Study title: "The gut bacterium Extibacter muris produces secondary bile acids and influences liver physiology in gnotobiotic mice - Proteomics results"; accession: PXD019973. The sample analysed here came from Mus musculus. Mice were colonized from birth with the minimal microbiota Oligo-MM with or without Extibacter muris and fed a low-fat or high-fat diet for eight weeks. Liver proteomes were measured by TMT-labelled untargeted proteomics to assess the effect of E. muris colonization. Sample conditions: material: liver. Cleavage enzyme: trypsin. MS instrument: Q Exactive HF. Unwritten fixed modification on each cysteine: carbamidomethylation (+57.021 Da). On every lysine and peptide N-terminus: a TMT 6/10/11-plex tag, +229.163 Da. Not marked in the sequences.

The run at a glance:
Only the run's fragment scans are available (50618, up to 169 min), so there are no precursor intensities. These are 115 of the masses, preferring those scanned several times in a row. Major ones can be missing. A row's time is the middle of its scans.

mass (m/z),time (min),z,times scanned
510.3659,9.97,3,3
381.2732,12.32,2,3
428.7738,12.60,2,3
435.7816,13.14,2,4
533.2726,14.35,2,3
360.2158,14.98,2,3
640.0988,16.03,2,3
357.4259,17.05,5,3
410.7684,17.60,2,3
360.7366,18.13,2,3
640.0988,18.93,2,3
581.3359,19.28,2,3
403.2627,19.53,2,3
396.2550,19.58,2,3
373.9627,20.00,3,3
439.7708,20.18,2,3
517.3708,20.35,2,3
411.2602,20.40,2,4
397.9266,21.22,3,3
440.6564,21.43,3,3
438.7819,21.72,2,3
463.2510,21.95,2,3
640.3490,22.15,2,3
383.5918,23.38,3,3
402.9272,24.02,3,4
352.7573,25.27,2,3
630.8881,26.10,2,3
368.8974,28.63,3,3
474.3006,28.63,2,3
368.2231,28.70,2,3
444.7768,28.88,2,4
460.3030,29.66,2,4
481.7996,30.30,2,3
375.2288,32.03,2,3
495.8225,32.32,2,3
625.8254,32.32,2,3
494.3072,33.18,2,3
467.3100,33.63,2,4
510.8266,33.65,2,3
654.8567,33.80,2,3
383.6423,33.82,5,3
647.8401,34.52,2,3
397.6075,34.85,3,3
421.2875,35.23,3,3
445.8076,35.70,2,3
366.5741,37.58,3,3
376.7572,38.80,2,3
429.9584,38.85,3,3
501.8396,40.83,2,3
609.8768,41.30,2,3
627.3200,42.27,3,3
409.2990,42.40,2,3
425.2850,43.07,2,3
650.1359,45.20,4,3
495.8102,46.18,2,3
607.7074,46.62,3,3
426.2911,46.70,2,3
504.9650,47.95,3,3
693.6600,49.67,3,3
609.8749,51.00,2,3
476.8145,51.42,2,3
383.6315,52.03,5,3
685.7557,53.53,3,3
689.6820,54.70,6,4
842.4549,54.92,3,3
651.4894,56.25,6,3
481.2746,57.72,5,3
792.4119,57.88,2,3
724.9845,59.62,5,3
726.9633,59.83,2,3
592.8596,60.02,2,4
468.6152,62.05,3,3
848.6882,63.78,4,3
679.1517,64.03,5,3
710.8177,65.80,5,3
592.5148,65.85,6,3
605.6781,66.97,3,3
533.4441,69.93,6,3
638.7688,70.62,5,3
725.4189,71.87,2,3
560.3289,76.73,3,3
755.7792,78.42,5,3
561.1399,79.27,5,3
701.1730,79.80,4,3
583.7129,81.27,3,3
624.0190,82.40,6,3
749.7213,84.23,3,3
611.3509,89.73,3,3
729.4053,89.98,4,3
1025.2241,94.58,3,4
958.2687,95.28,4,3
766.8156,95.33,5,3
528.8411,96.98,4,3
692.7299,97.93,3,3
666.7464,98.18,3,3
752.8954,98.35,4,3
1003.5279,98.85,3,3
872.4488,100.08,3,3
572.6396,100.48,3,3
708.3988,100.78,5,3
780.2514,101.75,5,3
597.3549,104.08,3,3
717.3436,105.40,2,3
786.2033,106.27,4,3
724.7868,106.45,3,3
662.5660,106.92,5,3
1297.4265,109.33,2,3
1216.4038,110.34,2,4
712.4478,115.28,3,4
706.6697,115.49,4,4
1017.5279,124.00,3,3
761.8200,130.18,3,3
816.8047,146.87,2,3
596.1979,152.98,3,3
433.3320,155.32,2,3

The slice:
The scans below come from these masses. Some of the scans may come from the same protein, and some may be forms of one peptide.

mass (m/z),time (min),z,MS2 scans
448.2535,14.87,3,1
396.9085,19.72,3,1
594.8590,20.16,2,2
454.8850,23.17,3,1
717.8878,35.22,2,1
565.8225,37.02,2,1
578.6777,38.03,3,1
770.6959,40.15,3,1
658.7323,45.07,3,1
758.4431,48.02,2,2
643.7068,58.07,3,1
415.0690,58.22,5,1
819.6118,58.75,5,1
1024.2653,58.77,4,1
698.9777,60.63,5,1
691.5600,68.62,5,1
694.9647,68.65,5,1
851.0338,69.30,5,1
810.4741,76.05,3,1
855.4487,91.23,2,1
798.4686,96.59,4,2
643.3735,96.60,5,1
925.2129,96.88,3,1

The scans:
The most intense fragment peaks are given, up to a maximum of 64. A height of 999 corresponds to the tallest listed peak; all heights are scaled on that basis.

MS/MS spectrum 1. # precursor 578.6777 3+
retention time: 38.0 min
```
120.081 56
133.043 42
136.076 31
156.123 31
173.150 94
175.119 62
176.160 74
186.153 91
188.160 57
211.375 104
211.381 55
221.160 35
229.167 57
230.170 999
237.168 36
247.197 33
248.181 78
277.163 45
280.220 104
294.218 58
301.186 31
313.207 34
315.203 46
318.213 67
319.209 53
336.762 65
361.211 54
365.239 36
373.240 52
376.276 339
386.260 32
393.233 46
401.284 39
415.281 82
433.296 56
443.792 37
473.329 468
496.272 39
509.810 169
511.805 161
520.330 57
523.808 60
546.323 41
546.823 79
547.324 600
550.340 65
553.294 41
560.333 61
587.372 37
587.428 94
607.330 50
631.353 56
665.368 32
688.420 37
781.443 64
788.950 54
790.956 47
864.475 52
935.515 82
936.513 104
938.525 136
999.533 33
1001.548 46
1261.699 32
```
Sequences that fit:
  KLEGCTNPK [confident]
Ion assignments:
133.043,imm. C(cam)
230.170,cleaved tag
237.168,y2++
294.218,b1++
376.276,y1
415.281,b3++
443.792,b4++
473.329,y2
523.808,b5++
587.372,y3
587.428,b1
631.353,b7++
688.420,y4
1261.699,b7

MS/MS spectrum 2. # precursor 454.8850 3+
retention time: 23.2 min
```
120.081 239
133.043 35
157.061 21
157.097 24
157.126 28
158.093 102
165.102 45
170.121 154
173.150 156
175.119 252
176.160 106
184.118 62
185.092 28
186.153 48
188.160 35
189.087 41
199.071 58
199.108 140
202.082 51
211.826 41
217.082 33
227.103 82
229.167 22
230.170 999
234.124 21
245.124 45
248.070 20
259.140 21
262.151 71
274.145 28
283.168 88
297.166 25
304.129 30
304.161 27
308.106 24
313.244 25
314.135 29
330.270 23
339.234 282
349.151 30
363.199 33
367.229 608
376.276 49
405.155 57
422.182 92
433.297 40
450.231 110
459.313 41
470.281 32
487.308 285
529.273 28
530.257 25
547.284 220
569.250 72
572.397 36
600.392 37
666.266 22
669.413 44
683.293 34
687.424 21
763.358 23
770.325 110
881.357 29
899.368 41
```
Sequences that fit:
  HPESNFCSR [confident]
Ion assignments:
120.081,imm. F
133.043,imm. C(cam)
158.093,y1-NH3
175.119,y1
184.118,b1++
230.170,cleaved tag
245.124,y2-NH3
262.151,y2
297.166,b3++
314.135,internal PES
339.234,a1
349.151,internal SNF
367.229,b1
405.155,y3-NH3
422.182,y3
569.250,y4
666.266,y5-NH3
683.293,y5
770.325,y6
881.357,y7-H2O
899.368,y7

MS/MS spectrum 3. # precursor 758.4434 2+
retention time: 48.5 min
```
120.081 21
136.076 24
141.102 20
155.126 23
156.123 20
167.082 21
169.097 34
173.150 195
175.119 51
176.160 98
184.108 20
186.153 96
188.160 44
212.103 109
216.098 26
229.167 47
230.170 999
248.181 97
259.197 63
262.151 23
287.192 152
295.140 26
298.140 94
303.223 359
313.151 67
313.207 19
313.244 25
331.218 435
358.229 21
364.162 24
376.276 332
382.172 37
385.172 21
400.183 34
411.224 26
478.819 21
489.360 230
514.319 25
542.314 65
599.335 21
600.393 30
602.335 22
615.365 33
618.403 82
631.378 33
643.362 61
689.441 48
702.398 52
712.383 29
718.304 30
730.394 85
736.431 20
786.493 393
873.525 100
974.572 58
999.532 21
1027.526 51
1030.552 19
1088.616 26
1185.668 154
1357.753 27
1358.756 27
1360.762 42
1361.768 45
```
Sequences that fit:
  TPNTSPAELK [confident]
Ion assignments:
141.102,internal PA-CO
169.097,internal PA
184.108,internal PN-CO
212.103,internal PN
216.098,internal NT
230.170,cleaved tag
295.140,internal PNT-H2O
298.140,internal PAE
303.223,a1
313.151,internal PNT
331.218,b1
376.276,y1
385.172,internal SPAE
400.183,internal PNTS
411.224,internal PAEL
489.360,y2
514.319,a3
542.314,b3
600.393,y3-H2O
615.365,a4
618.403,y3
643.362,b4
689.441,y4
702.398,a5
712.383,b5-H2O
730.394,b5
786.493,y5
873.525,y6
974.572,y7
999.532,a8
1027.526,b8
1088.616,y8
1185.668,y9

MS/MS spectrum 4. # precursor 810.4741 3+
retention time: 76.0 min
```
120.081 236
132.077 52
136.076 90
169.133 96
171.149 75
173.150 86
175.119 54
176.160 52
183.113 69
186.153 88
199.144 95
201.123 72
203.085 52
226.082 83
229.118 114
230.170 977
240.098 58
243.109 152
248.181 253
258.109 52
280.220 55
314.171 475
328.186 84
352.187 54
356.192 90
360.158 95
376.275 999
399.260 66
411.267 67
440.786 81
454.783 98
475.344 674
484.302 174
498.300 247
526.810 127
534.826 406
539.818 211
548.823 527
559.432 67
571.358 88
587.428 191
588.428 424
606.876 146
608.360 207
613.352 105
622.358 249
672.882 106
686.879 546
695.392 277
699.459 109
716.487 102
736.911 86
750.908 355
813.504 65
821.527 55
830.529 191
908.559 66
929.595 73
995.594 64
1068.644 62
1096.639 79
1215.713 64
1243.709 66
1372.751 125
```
Sequences that fit:
  KFSSSTFEQVNQLVK [confident]
Ion assignments:
120.081,imm. F
230.170,cleaved tag
240.098,internal EQ-H2O
243.109,internal NQ
258.109,internal EQ
356.192,internal NQL
376.275,y1
411.267,b3++
454.783,b4++
475.344,y2
498.300,b5++
539.818,b6-H2O++
548.823,b6++
559.432,a1
587.428,b1
588.428,y3
613.352,b7-H2O++
622.358,b7++
686.879,b8++
699.459,y4-NH3
716.487,y4
750.908,b9++
813.504,y5-NH3
821.527,b3
830.529,y5
908.559,b4
929.595,y6
995.594,b5
1068.644,a6
1096.639,b6
1215.713,a7
1243.709,b7
1372.751,b8

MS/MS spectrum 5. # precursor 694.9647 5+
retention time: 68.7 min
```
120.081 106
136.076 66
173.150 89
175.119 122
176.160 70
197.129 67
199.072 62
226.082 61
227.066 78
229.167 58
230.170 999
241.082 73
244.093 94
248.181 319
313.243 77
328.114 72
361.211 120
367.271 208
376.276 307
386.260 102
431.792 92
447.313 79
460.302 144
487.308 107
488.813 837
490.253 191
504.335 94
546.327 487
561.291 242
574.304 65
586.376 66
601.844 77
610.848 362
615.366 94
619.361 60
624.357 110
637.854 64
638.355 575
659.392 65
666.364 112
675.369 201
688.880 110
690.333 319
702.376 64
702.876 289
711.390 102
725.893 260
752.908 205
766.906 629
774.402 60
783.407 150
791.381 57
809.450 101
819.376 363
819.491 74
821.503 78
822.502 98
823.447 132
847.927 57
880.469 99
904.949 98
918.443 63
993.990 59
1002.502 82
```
Sequences that fit:
  M(+15.99)EAEEVKEQINEDTEEDGGEKK picked at isotope +1 [probable]
Ion assignments:
226.082,internal GGE-H2O
230.170,cleaved tag
244.093,internal GGE
367.271,y2++
376.276,y1
431.792,y3++
460.302,y4++
488.813,y5++
546.327,y6++
586.376,internal EVK
601.844,y7-H2O++
610.848,y7++
615.366,internal KEQ
666.364,y8-H2O++
675.369,y8++
725.893,y9++
774.402,y10-H2O++
783.407,y10++
847.927,y11++
904.949,y12++

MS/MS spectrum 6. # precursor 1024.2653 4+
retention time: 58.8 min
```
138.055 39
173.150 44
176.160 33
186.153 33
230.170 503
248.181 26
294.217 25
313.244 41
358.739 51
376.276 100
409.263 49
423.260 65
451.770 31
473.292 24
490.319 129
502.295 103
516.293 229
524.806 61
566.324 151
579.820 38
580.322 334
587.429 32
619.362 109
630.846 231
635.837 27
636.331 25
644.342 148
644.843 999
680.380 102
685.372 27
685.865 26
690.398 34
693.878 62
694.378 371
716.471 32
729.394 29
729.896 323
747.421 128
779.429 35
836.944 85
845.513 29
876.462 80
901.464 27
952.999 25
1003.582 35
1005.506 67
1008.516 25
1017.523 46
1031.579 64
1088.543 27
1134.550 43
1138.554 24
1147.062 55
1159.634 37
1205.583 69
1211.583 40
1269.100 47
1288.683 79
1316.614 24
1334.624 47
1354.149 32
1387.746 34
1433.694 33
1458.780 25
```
Sequences that fit:
  KEEGEQEVAVDEGSDENKVEAEEEGAENK [confident]
Ion assignments:
230.170,cleaved tag
294.217,b1++
358.739,b2++
376.276,y1
423.260,b3++
451.770,b4++
473.292,y2-NH3
490.319,y2
516.293,b5++
580.322,b6++
587.429,b1
619.362,y3
635.837,b7-H2O++
636.331,b7-NH3++
644.843,b7++
685.372,b8-H2O++
685.865,b8-NH3++
690.398,y4
694.378,b8++
716.471,b2
729.896,b9++
747.421,y5
779.429,b10++
836.944,b11++
845.513,b3
876.462,y6
901.464,b12++
952.999,y13++
1003.582,a5
1005.506,y7
1008.516,y14-H2O++
1017.523,y14++
1031.579,b5
1134.550,y8
1138.554,y17-NH3++
1147.062,y17++
1159.634,b6
1205.583,y9
1211.583,y18++
1269.100,y19++
1288.683,b7
1316.614,y10-H2O
1334.624,y10
1354.149,y21++
1387.746,b8
1433.694,y11
1458.780,b9

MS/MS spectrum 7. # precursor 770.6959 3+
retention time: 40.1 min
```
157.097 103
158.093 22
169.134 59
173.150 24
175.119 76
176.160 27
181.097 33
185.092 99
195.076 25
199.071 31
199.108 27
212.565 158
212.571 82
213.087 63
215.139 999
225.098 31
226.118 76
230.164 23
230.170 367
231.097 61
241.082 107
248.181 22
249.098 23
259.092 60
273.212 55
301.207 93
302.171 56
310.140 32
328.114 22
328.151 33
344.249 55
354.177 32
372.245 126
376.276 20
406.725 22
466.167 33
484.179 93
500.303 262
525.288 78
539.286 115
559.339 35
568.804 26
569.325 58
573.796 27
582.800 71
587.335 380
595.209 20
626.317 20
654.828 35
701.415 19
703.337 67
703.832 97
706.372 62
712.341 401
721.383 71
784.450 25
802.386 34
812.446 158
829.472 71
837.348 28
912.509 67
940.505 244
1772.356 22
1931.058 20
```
Sequences that fit:
  AAQSPQQHSSGDPTEEESPV [confident]
Ion assignments:
157.097,internal SP-CO
181.097,internal PT-H2O
185.092,internal SP
199.108,internal PT
213.087,internal DP
215.139,y2
225.098,internal HS
226.118,internal PQ
230.170,cleaved tag
231.097,internal TE
241.082,internal EE-H2O
259.092,internal EE
273.212,a1
301.207,b1
302.171,y3
310.140,internal PTE-H2O
328.151,internal PTE
344.249,a2
354.177,internal PQQ
372.245,b2
500.303,b3
539.286,b8++
559.339,a4
569.325,b4-H2O
573.796,b9-H2O++
582.800,b9++
587.335,b4
626.317,b10++
654.828,b11++
703.337,b12-H2O++
703.832,b12-NH3++
712.341,b12++
784.450,a6
802.386,b14-H2O++
812.446,b6
912.509,a7
940.505,b7

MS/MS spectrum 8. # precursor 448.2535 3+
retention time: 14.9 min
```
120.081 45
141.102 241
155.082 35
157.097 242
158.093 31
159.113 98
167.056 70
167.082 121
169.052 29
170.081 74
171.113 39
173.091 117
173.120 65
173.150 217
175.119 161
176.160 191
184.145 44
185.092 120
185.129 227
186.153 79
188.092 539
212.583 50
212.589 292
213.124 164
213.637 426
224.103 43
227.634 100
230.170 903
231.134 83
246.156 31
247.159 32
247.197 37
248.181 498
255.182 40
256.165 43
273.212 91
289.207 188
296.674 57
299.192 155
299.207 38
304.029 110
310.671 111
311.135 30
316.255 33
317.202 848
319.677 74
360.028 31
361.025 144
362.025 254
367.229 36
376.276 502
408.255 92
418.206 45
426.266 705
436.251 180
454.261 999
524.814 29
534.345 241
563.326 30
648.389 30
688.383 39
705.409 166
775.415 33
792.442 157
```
Sequences that fit:
  SHPSGNSAK [confident]
Ion assignments:
227.634,b2++
230.170,cleaved tag
289.207,a1
310.671,b4-H2O++
317.202,b1
319.677,b4++
376.276,y1
426.266,a2
436.251,b2-H2O
454.261,b2
534.345,y3
648.389,y4
688.383,y5-NH3
705.409,y5
775.415,y6-NH3
792.442,y6

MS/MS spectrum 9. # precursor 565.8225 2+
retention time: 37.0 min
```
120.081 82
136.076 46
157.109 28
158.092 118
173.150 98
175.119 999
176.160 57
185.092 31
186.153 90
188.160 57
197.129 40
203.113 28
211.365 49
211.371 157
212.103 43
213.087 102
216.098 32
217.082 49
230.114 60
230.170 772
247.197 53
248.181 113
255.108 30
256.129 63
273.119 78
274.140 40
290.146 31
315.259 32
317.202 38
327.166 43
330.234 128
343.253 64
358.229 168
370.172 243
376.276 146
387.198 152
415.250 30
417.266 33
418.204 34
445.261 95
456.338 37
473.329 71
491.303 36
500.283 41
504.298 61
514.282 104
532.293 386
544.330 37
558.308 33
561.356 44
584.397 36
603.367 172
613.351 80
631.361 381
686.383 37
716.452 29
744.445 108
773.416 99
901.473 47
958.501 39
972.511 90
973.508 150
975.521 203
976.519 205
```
Sequences that fit:
  QSSVIPDR [confident]
Ion assignments:
157.109,y1-H2O
158.092,y1-NH3
175.119,y1
185.092,internal PD-CO
213.087,internal PD
230.170,cleaved tag
256.129,internal SSV-H2O
273.119,y2-NH3
274.140,internal SSV
290.146,y2
330.234,a1
358.229,b1
370.172,y3-NH3
387.198,y3
417.266,a2
445.261,b2
500.283,y4
504.298,a3
514.282,b3-H2O
532.293,b3
603.367,a4
613.351,b4-H2O
631.361,b4
686.383,y6
716.452,a5
744.445,b5
773.416,y7

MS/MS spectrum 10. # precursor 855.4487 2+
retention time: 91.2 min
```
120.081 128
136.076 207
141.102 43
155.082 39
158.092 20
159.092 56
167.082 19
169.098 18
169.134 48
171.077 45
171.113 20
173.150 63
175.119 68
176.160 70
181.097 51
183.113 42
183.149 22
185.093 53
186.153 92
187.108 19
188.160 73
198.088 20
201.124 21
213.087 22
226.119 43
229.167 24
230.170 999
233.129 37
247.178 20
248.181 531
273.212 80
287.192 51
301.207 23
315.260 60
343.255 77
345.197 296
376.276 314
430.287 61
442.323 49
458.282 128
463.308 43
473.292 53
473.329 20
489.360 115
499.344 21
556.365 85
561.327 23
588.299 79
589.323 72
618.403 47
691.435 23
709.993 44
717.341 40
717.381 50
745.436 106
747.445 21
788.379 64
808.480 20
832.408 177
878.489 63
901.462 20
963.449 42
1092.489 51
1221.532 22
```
Sequences that fit:
  DLMQDMEELK [confident]
Ion assignments:
230.170,cleaved tag
345.197,b1
376.276,y1
430.287,a2
458.282,b2
489.360,y2
561.327,a3
589.323,b3
618.403,y3
717.381,b4
747.445,y4
832.408,b5
878.489,y5
963.449,b6
1092.489,b7
1221.532,b8
Likely interfering peptide: GWDEALLTMSK, charge 2, m/z 854.97; its peaks: y2 463.308, b3 588.299, b4 717.341, b5 788.379, y5 808.480, b6 901.462

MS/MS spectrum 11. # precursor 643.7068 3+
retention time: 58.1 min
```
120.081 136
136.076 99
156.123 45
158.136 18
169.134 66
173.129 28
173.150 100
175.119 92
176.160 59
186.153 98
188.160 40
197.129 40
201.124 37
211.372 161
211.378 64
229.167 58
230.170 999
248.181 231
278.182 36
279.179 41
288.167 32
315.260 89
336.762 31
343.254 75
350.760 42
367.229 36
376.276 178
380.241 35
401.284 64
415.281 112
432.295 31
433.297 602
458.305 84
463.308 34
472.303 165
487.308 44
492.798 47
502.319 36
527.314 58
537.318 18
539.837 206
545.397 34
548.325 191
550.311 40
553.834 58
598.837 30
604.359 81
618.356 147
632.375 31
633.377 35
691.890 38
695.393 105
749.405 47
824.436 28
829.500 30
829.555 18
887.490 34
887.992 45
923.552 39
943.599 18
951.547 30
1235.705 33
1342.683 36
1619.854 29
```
Sequences that fit:
  IKENYEFNGK [confident]
Ion assignments:
120.081,imm. F
136.076,imm. Y
230.170,cleaved tag
315.260,a1
343.254,b1
350.760,b2++
376.276,y1
415.281,b3++
433.297,y2
472.303,b4++
553.834,b5++
618.356,b6++
691.890,b7++
829.555,b3
943.599,b4
1235.705,b6

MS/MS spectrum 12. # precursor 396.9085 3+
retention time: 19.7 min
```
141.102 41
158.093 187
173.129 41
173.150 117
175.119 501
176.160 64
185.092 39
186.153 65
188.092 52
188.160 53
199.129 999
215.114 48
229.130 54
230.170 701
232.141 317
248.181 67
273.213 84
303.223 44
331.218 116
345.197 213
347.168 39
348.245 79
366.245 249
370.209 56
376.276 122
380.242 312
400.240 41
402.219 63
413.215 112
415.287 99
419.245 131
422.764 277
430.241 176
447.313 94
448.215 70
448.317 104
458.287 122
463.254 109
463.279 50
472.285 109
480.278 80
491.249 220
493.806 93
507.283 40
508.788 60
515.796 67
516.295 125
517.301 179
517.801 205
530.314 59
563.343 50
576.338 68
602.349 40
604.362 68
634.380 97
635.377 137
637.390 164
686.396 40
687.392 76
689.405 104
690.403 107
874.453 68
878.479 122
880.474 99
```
Sequences that fit:
  DGKPSAR [confident]
Ion assignments:
158.093,y1-NH3
175.119,y1
229.130,y2-NH3
230.170,cleaved tag
345.197,b1
380.242,b3++
402.219,b2
413.215,y4-NH3
422.764,y6++
430.241,y4
463.279,b5-H2O++
472.285,b5++

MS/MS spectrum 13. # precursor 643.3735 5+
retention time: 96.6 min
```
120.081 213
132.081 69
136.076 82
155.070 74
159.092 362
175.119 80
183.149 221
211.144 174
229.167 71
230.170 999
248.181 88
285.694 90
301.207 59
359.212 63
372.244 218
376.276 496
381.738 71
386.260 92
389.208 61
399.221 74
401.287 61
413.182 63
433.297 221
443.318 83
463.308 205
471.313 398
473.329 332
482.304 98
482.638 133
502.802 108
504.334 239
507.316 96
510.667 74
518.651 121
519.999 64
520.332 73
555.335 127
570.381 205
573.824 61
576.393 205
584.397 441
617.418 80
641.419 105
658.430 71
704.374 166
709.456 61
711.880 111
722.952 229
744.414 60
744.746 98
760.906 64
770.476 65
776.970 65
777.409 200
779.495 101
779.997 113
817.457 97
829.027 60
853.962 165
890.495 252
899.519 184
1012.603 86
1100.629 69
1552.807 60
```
Sequences that fit:
  AAVLWELHKPFTIEDIEVAPPK and a sodium ion in place of a proton (+21.982 Da), position not fixed by the fragments [probable]
Ion assignments:
120.081,imm. F
159.092,imm. W
230.170,cleaved tag
285.694,y3++
301.207,b1
372.244,b2
376.276,y1
443.318,a3
471.313,b3
473.329,y2
502.802,y7++
570.381,y3
584.397,b4
641.419,y4
770.476,b5
853.962,y13++
899.519,b6
1012.603,b7

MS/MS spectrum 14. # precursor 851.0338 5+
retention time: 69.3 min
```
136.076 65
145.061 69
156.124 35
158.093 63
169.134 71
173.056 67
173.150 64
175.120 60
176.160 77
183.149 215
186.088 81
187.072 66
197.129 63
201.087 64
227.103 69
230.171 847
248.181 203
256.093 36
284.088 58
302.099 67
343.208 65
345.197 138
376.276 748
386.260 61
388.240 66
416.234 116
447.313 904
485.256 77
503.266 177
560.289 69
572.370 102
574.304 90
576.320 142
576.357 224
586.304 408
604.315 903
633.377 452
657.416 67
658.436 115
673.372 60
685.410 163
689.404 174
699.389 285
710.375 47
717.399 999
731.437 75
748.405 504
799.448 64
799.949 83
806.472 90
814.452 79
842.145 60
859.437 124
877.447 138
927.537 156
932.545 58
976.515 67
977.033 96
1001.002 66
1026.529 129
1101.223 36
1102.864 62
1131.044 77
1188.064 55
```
Sequences that fit:
  DASTIPIPETKPEDVKDECNMENAEN(+0.98)GEAK picked at isotope +2 [probable]
Ion assignments:
145.061,internal N(+0.98)G-CO
158.093,internal NA-CO
173.056,internal N(+0.98)G
186.088,internal NA
187.072,internal GE
201.087,internal AE
227.103,internal PE
230.171,cleaved tag
284.088,internal EN(+0.98)G-H2O
302.099,internal EN(+0.98)G
345.197,b1
376.276,y1
388.240,a2
416.234,b2
447.313,y2
485.256,b3-H2O
503.266,b3
576.320,a4
576.357,y3
586.304,b4-H2O
604.315,b4
633.377,y4
685.410,internal PETK
689.404,a5
699.389,b5-H2O
717.399,b5
748.405,y5
806.472,b11++
814.452,b6
842.145,b17+++
859.437,y6-H2O
877.447,y6
927.537,b7
976.515,b20+++
977.033,b14++
1101.223,b23+++

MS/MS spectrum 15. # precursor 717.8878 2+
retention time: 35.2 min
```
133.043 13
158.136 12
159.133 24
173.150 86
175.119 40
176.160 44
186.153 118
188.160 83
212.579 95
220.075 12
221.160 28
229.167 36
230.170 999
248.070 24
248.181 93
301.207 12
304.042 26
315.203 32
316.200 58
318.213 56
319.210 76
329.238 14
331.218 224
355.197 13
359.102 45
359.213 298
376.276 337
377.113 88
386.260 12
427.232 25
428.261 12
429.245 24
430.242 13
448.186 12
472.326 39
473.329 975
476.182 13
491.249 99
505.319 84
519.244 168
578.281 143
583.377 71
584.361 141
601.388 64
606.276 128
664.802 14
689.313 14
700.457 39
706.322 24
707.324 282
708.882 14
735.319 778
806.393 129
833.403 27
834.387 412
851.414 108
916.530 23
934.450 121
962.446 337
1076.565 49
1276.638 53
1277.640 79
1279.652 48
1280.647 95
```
Sequences that fit:
  ECSEVQPK [confident]
Ion assignments:
133.043,imm. C(cam)
220.075,internal CS-CO
230.170,cleaved tag
248.070,internal CS
331.218,a1
359.102,internal CSE-H2O
359.213,b1
376.276,y1
377.113,internal CSE
473.329,y2
476.182,internal CSEV
491.249,a2
519.244,b2
578.281,a3
583.377,y3-H2O
584.361,y3-NH3
601.388,y3
606.276,b3
700.457,y4
707.324,a4
708.882,precursor-H2O++
735.319,b4
806.393,a5
834.387,b5
916.530,y6
934.450,a6
962.446,b6
1076.565,y7

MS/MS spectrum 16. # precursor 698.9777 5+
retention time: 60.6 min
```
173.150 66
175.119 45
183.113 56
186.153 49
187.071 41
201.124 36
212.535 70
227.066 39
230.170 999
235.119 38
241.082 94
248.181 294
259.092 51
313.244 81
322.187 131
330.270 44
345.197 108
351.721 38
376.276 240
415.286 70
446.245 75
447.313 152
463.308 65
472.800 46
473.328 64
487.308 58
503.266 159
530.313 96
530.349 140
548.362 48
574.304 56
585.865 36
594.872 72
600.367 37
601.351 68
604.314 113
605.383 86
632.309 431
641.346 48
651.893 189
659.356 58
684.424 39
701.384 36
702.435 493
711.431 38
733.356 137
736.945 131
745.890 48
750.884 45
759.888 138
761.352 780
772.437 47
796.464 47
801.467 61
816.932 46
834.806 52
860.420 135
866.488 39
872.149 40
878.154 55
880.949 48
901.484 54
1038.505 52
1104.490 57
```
Sequences that fit:
  DTGEEVEDGKIEEEGLNEKPGTAK [confident]
Ion assignments:
187.071,internal GE
230.170,cleaved tag
241.082,internal EE-H2O
259.092,internal EE
345.197,b1
351.721,y5++
376.276,y1
415.286,internal GK
446.245,b2
447.313,y2
487.308,internal EK
503.266,b3
530.313,internal DGK
530.349,y6++
548.362,y3
585.865,y7-H2O++
594.872,y7++
601.351,internal NEK
604.314,a4
605.383,y4
632.309,b4
651.893,y8++
659.356,internal EDGK
684.424,y5-H2O
702.435,y5
733.356,a5
736.945,y10++
750.884,b10-H2O++
759.888,b10++
761.352,b5
796.464,y16+++
801.467,y11++
834.806,y17+++
860.420,b6
880.949,b12++
1038.505,b15++
1104.490,b8

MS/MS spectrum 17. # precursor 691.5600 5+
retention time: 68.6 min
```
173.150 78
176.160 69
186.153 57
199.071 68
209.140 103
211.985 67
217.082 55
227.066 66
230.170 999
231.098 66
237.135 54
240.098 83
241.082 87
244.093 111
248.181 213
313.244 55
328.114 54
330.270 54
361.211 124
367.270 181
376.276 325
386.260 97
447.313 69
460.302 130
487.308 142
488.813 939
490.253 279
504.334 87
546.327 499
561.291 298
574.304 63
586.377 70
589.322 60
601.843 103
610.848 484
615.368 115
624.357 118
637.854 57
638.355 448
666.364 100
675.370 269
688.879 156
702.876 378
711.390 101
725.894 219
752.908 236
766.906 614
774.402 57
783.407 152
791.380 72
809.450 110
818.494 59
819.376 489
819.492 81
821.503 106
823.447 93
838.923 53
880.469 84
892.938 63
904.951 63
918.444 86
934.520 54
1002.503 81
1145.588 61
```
Sequences that fit:
  MEAEEVKEQINEDTEEDGGEKK [confident]
Ion assignments:
199.071,internal DT-H2O
217.082,internal DT
230.170,cleaved tag
231.098,internal TE
244.093,internal NE
361.211,b1
367.270,y2++
376.276,y1
460.302,y4++
487.308,internal KE
488.813,y5++
490.253,b2
546.327,y6++
561.291,b3
586.377,internal EVK
601.843,y7-H2O++
610.848,y7++
615.368,internal KEQ
638.355,b7++
666.364,y8-H2O++
675.370,y8++
702.876,b8++
725.894,y9++
766.906,b9++
774.402,y10-H2O++
783.407,y10++
791.380,a5
819.376,b5
823.447,b10++
838.923,y11-H2O++
880.469,b11++
904.951,y12++
918.444,b6
1002.503,b13++

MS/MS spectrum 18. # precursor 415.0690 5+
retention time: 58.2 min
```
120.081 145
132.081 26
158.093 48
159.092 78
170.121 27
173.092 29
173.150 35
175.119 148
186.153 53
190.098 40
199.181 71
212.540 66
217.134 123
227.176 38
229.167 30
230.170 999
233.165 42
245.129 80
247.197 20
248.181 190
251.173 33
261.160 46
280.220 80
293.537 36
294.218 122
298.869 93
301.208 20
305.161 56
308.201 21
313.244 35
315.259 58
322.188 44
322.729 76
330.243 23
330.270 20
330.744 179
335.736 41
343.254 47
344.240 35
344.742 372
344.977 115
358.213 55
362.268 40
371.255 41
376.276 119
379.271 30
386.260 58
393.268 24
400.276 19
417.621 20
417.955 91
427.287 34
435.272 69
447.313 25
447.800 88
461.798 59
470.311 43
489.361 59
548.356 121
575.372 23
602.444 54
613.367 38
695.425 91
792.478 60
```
Sequences that fit:
  KTPHKPFLLFR [confident]
Ion assignments:
120.081,imm. F
158.093,y1-NH3
175.119,y1
230.170,cleaved tag
294.218,b1++
305.161,y2-NH3
308.201,b4+++
322.188,y2
335.736,b2-H2O++
344.742,b2++
358.213,internal PFL
393.268,b3++
427.287,b5+++
435.272,y3
461.798,b4++
548.356,y4
575.372,y7++
695.425,y5
792.478,y6

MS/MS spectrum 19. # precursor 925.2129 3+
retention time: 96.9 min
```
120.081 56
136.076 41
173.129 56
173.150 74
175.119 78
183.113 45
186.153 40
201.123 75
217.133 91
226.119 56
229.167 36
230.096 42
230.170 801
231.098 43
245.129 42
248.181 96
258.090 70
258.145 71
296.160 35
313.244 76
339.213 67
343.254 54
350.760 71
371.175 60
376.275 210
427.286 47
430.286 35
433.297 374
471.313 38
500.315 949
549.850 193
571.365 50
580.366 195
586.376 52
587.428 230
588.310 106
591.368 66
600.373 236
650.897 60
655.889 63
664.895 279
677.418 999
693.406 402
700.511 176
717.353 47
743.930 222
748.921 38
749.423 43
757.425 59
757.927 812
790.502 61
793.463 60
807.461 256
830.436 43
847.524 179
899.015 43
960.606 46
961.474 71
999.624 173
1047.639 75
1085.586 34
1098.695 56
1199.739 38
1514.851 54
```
Sequences that fit:
  KLPSDVTEGEVISLGLPFGK [confident]
Ion assignments:
120.081,imm. F
173.129,internal VT-CO
183.113,internal VT-H2O
201.123,internal VT
217.133,internal PF-CO
230.170,cleaved tag
231.098,internal TE
245.129,internal PF
258.145,internal SLG
339.213,y4++
350.760,b2++
376.275,y1
433.297,y2
500.315,b5++
549.850,b6++
580.366,y3
587.428,b1
591.368,b7-H2O++
600.373,b7++
655.889,b8-H2O++
664.895,b8++
677.418,y4
693.406,b9++
700.511,b2
748.921,b10-H2O++
749.423,b10-H2O++ M+1
757.927,b10++
790.502,y5
807.461,b11++
847.524,y6
960.606,y7
999.624,b5
1047.639,y8
1085.586,y19-NH3++
1098.695,b6
1199.739,b7
1514.851,b10

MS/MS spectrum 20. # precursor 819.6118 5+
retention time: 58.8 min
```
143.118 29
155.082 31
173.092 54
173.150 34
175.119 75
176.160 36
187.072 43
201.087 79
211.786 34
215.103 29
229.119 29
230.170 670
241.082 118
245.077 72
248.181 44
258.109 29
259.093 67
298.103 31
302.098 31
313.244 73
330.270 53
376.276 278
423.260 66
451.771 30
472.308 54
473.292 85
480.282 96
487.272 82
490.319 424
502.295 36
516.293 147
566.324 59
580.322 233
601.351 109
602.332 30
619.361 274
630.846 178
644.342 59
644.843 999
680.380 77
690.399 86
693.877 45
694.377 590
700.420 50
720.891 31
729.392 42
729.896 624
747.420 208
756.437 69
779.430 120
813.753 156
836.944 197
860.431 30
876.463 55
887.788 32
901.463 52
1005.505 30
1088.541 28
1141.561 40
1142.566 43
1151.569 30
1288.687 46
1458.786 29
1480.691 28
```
The same neutral mass as scan 6, in a different charge state and at about the same time. The peaks in common include that scan's b12++, y1, y2, y3, y4, y5, y6 and y7.
Sequences that fit:
  KEEGEQEVAVDEGSDENKVEAEEEGAENK [confident]
Ion assignments:
173.092,internal EA-CO
187.072,internal EG
201.087,internal EA
215.103,internal VD
229.119,internal EV
230.170,cleaved tag
241.082,internal EE-H2O
245.077,internal DE
258.109,internal EQ
259.093,internal EE
302.098,internal DEG
376.276,y1
423.260,b3++
451.771,b4++
472.308,y2-H2O
473.292,y2-NH3
490.319,y2
516.293,b5++
580.322,b6++
601.351,y3-H2O
602.332,y3-NH3
619.361,y3
644.843,b7++
690.399,y4
694.377,b8++
700.420,internal ENKV
720.891,b9-H2O++
729.896,b9++
747.420,y5
779.430,b10++
836.944,b11++
876.463,y6
887.788,b18+++
901.463,b12++
1005.505,y7
1288.687,b7
1458.786,b9

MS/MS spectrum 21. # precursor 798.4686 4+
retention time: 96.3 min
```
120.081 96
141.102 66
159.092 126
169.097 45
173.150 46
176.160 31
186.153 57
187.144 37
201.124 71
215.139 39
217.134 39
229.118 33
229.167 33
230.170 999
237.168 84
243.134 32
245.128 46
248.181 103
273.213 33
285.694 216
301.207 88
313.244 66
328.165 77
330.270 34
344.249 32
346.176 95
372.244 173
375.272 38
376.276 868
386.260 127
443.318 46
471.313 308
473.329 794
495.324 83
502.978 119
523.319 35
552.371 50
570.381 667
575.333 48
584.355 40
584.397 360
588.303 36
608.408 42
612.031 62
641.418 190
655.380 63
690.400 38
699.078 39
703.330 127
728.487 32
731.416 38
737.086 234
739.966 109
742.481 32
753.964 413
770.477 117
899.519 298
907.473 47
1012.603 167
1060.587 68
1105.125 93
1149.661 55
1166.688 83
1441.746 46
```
Compared with scan 13, this peptide measures about 21.99 Da lighter. Recurring here: scan 13's b5, b6, b7, y1, y2, y3, y3++ and y4.
Sequences that fit:
  AAVLWELHKPFTIEDIEVAPPK [confident]
Ion assignments:
120.081,imm. F
141.102,internal AP-CO
159.092,imm. W
169.097,internal AP
187.144,internal TI-CO
201.124,internal DI-CO
215.139,internal TI
217.134,internal PF-CO
229.118,internal DI
230.170,cleaved tag
237.168,y2++
243.134,internal EL
245.128,internal PF
273.213,a1
285.694,y3++
301.207,b1
328.165,internal PFT-H2O
344.249,a2
346.176,internal PFT
372.244,b2
376.276,y1
443.318,a3
471.313,b3
473.329,y2
495.324,internal HK
502.978,b9+++
552.371,y3-H2O
570.381,y3
575.333,b8++
584.355,b11+++
584.397,b4
588.303,internal PFTIE
608.408,internal LHK
641.418,y4
703.330,internal PFTIED
737.086,b15+++
742.481,a5
753.964,b9++
770.477,b5
899.519,b6
1012.603,b7
1105.125,b15++
1149.661,b8

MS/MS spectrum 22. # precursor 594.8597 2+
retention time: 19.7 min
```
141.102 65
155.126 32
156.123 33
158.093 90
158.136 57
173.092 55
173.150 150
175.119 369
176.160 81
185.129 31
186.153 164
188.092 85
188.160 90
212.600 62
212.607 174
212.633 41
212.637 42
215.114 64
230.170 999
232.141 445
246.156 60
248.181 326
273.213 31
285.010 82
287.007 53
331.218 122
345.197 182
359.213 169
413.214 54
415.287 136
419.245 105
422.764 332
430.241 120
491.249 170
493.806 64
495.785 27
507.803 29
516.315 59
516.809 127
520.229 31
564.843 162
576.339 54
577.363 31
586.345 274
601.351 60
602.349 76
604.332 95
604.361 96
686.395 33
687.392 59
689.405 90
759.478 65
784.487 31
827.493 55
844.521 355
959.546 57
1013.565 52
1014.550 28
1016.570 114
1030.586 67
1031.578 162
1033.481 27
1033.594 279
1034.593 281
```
The same neutral mass as scan 12, in a different charge state and at about the same time. Recurring here: scan 12's b1, y1, y4 and y6++.
Sequences that fit:
  DGKPSAR [likely]
Ion assignments:
158.093,y1-NH3
175.119,y1
230.170,cleaved tag
246.156,y2
345.197,b1
413.214,y4-NH3
422.764,y6++
430.241,y4
507.803,b6++
586.345,precursor-NH3++
759.478,b3
827.493,y6-NH3
844.521,y6

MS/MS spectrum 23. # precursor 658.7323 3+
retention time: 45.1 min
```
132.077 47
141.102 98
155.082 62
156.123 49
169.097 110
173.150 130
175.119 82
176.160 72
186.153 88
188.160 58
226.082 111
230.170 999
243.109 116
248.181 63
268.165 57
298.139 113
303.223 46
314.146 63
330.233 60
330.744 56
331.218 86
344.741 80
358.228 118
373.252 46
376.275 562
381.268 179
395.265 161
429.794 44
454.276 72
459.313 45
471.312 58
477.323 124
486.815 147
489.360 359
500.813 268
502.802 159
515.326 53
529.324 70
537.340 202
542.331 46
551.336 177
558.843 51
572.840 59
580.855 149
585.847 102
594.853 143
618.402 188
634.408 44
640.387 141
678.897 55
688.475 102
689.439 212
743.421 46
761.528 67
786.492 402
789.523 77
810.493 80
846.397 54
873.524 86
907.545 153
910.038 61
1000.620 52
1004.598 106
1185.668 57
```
Relative to scan 3, the neutral mass is about 458.30 Da heavier. The peaks in common include that scan's b1, y1, y2, y3, y4, y5, y6 and y9. Moved by the same mass: that scan's b3 to 1000.620 (b5 here).
Sequences that fit:
  TKTPNTSPAELK [confident]
Ion assignments:
141.102,internal PA-CO
169.097,internal PA
230.170,cleaved tag
298.139,internal PAE
303.223,a1
331.218,b1
344.741,b2++
376.275,y1
395.265,b3++
459.313,internal KT
489.360,y2
500.813,b5++
542.331,b6-H2O++
551.336,b6++
585.847,b7-H2O++
594.853,b7++
618.402,y3
678.897,b9++
688.475,b2
689.439,y4
743.421,b10++
761.528,a3
786.492,y5
789.523,b3
873.524,y6
1000.620,b5
1185.668,y9

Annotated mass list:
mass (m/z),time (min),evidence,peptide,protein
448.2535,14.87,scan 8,SHPSGNSAK,Shtn1
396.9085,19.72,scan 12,DGKPSAR,Pnpo
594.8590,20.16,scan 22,DGKPSAR (uncertain),"Pnpo, if the peptide is right"
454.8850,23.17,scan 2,HPESNFCSR,Adh1
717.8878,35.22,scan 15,ECSEVQPK,Ndufa2
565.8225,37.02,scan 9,QSSVIPDR,Pnpo
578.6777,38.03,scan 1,KLEGCTNPK,Shtn1
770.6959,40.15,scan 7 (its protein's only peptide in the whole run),AAQSPQQHSSGDPTEEESPV,Slc16a1 (rests on one peptide)
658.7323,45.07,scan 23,TKTPNTSPAELK,Gc
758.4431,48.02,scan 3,TPNTSPAELK,Gc
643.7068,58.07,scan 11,IKENYEFNGK,Slc27a2
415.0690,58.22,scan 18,KTPHKPFLLFR,Slc27a2
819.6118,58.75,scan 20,KEEGEQEVAVDEGSDENKVEAEEEGAENK,Hmgn5
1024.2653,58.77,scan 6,KEEGEQEVAVDEGSDENKVEAEEEGAENK,Hmgn5
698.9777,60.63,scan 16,DTGEEVEDGKIEEEGLNEKPGTAK,Hmgn5
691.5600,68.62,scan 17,MEAEEVKEQINEDTEEDGGEKK,Hmgn5
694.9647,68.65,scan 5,M(+15.99)EAEEVKEQINEDTEEDGGEKK picked at isotope +1,Hmgn5
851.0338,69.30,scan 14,DASTIPIPETKPEDVKDECNMENAEN(+0.98)GEAK picked at isotope +2,Hmgn5
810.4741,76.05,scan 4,KFSSSTFEQVNQLVK,Gc
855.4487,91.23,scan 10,DLMQDMEELK,Clip1
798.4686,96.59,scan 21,AAVLWELHKPFTIEDIEVAPPK,Adh1
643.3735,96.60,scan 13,"AAVLWELHKPFTIEDIEVAPPK plus a sodium ion in place of a proton (+21.982 Da), site not determined",Adh1
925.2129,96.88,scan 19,KLPSDVTEGEVISLGLPFGK,Ptbp1

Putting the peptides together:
- Scans 1 and 8: 2 peptides of Shootin-1 (Shtn1, Q8K2Q9). These scans cover residues 381-389 and 546-554 of its 631 residues.
- Scans 2, 13 and 21: 2 peptides of Alcohol dehydrogenase 1 (Adh1, P00329). These scans cover residues 12-33 and 106-114 of its 375 residues.
- Scans 3, 4 and 23: 3 peptides of Vitamin D-binding protein (Gc, P21614). These scans cover residues 51-65 and 428-439 of its 476 residues.
- Scans 5, 6, 14, 16, 17 and 20: 4 peptides of High mobility group nucleosome-binding domain-containing protein 5 (Hmgn5, Q9JL35). These scans cover residues 54-83, 92-113, 143-166 and 363-391 of its 406 residues.
- Scans 9 and 12: 2 peptides of Pyridoxine-5'-phosphate oxidase (Pnpo, Q91XF0). These scans cover residues 89-95 and 174-181 of its 261 residues. Scan 22 may belong here too.
- Scans 11 and 18: 2 peptides of Long-chain fatty acid transport protein 2 (Slc27a2, O35488). These scans cover residues 65-75 and 531-540 of its 620 residues.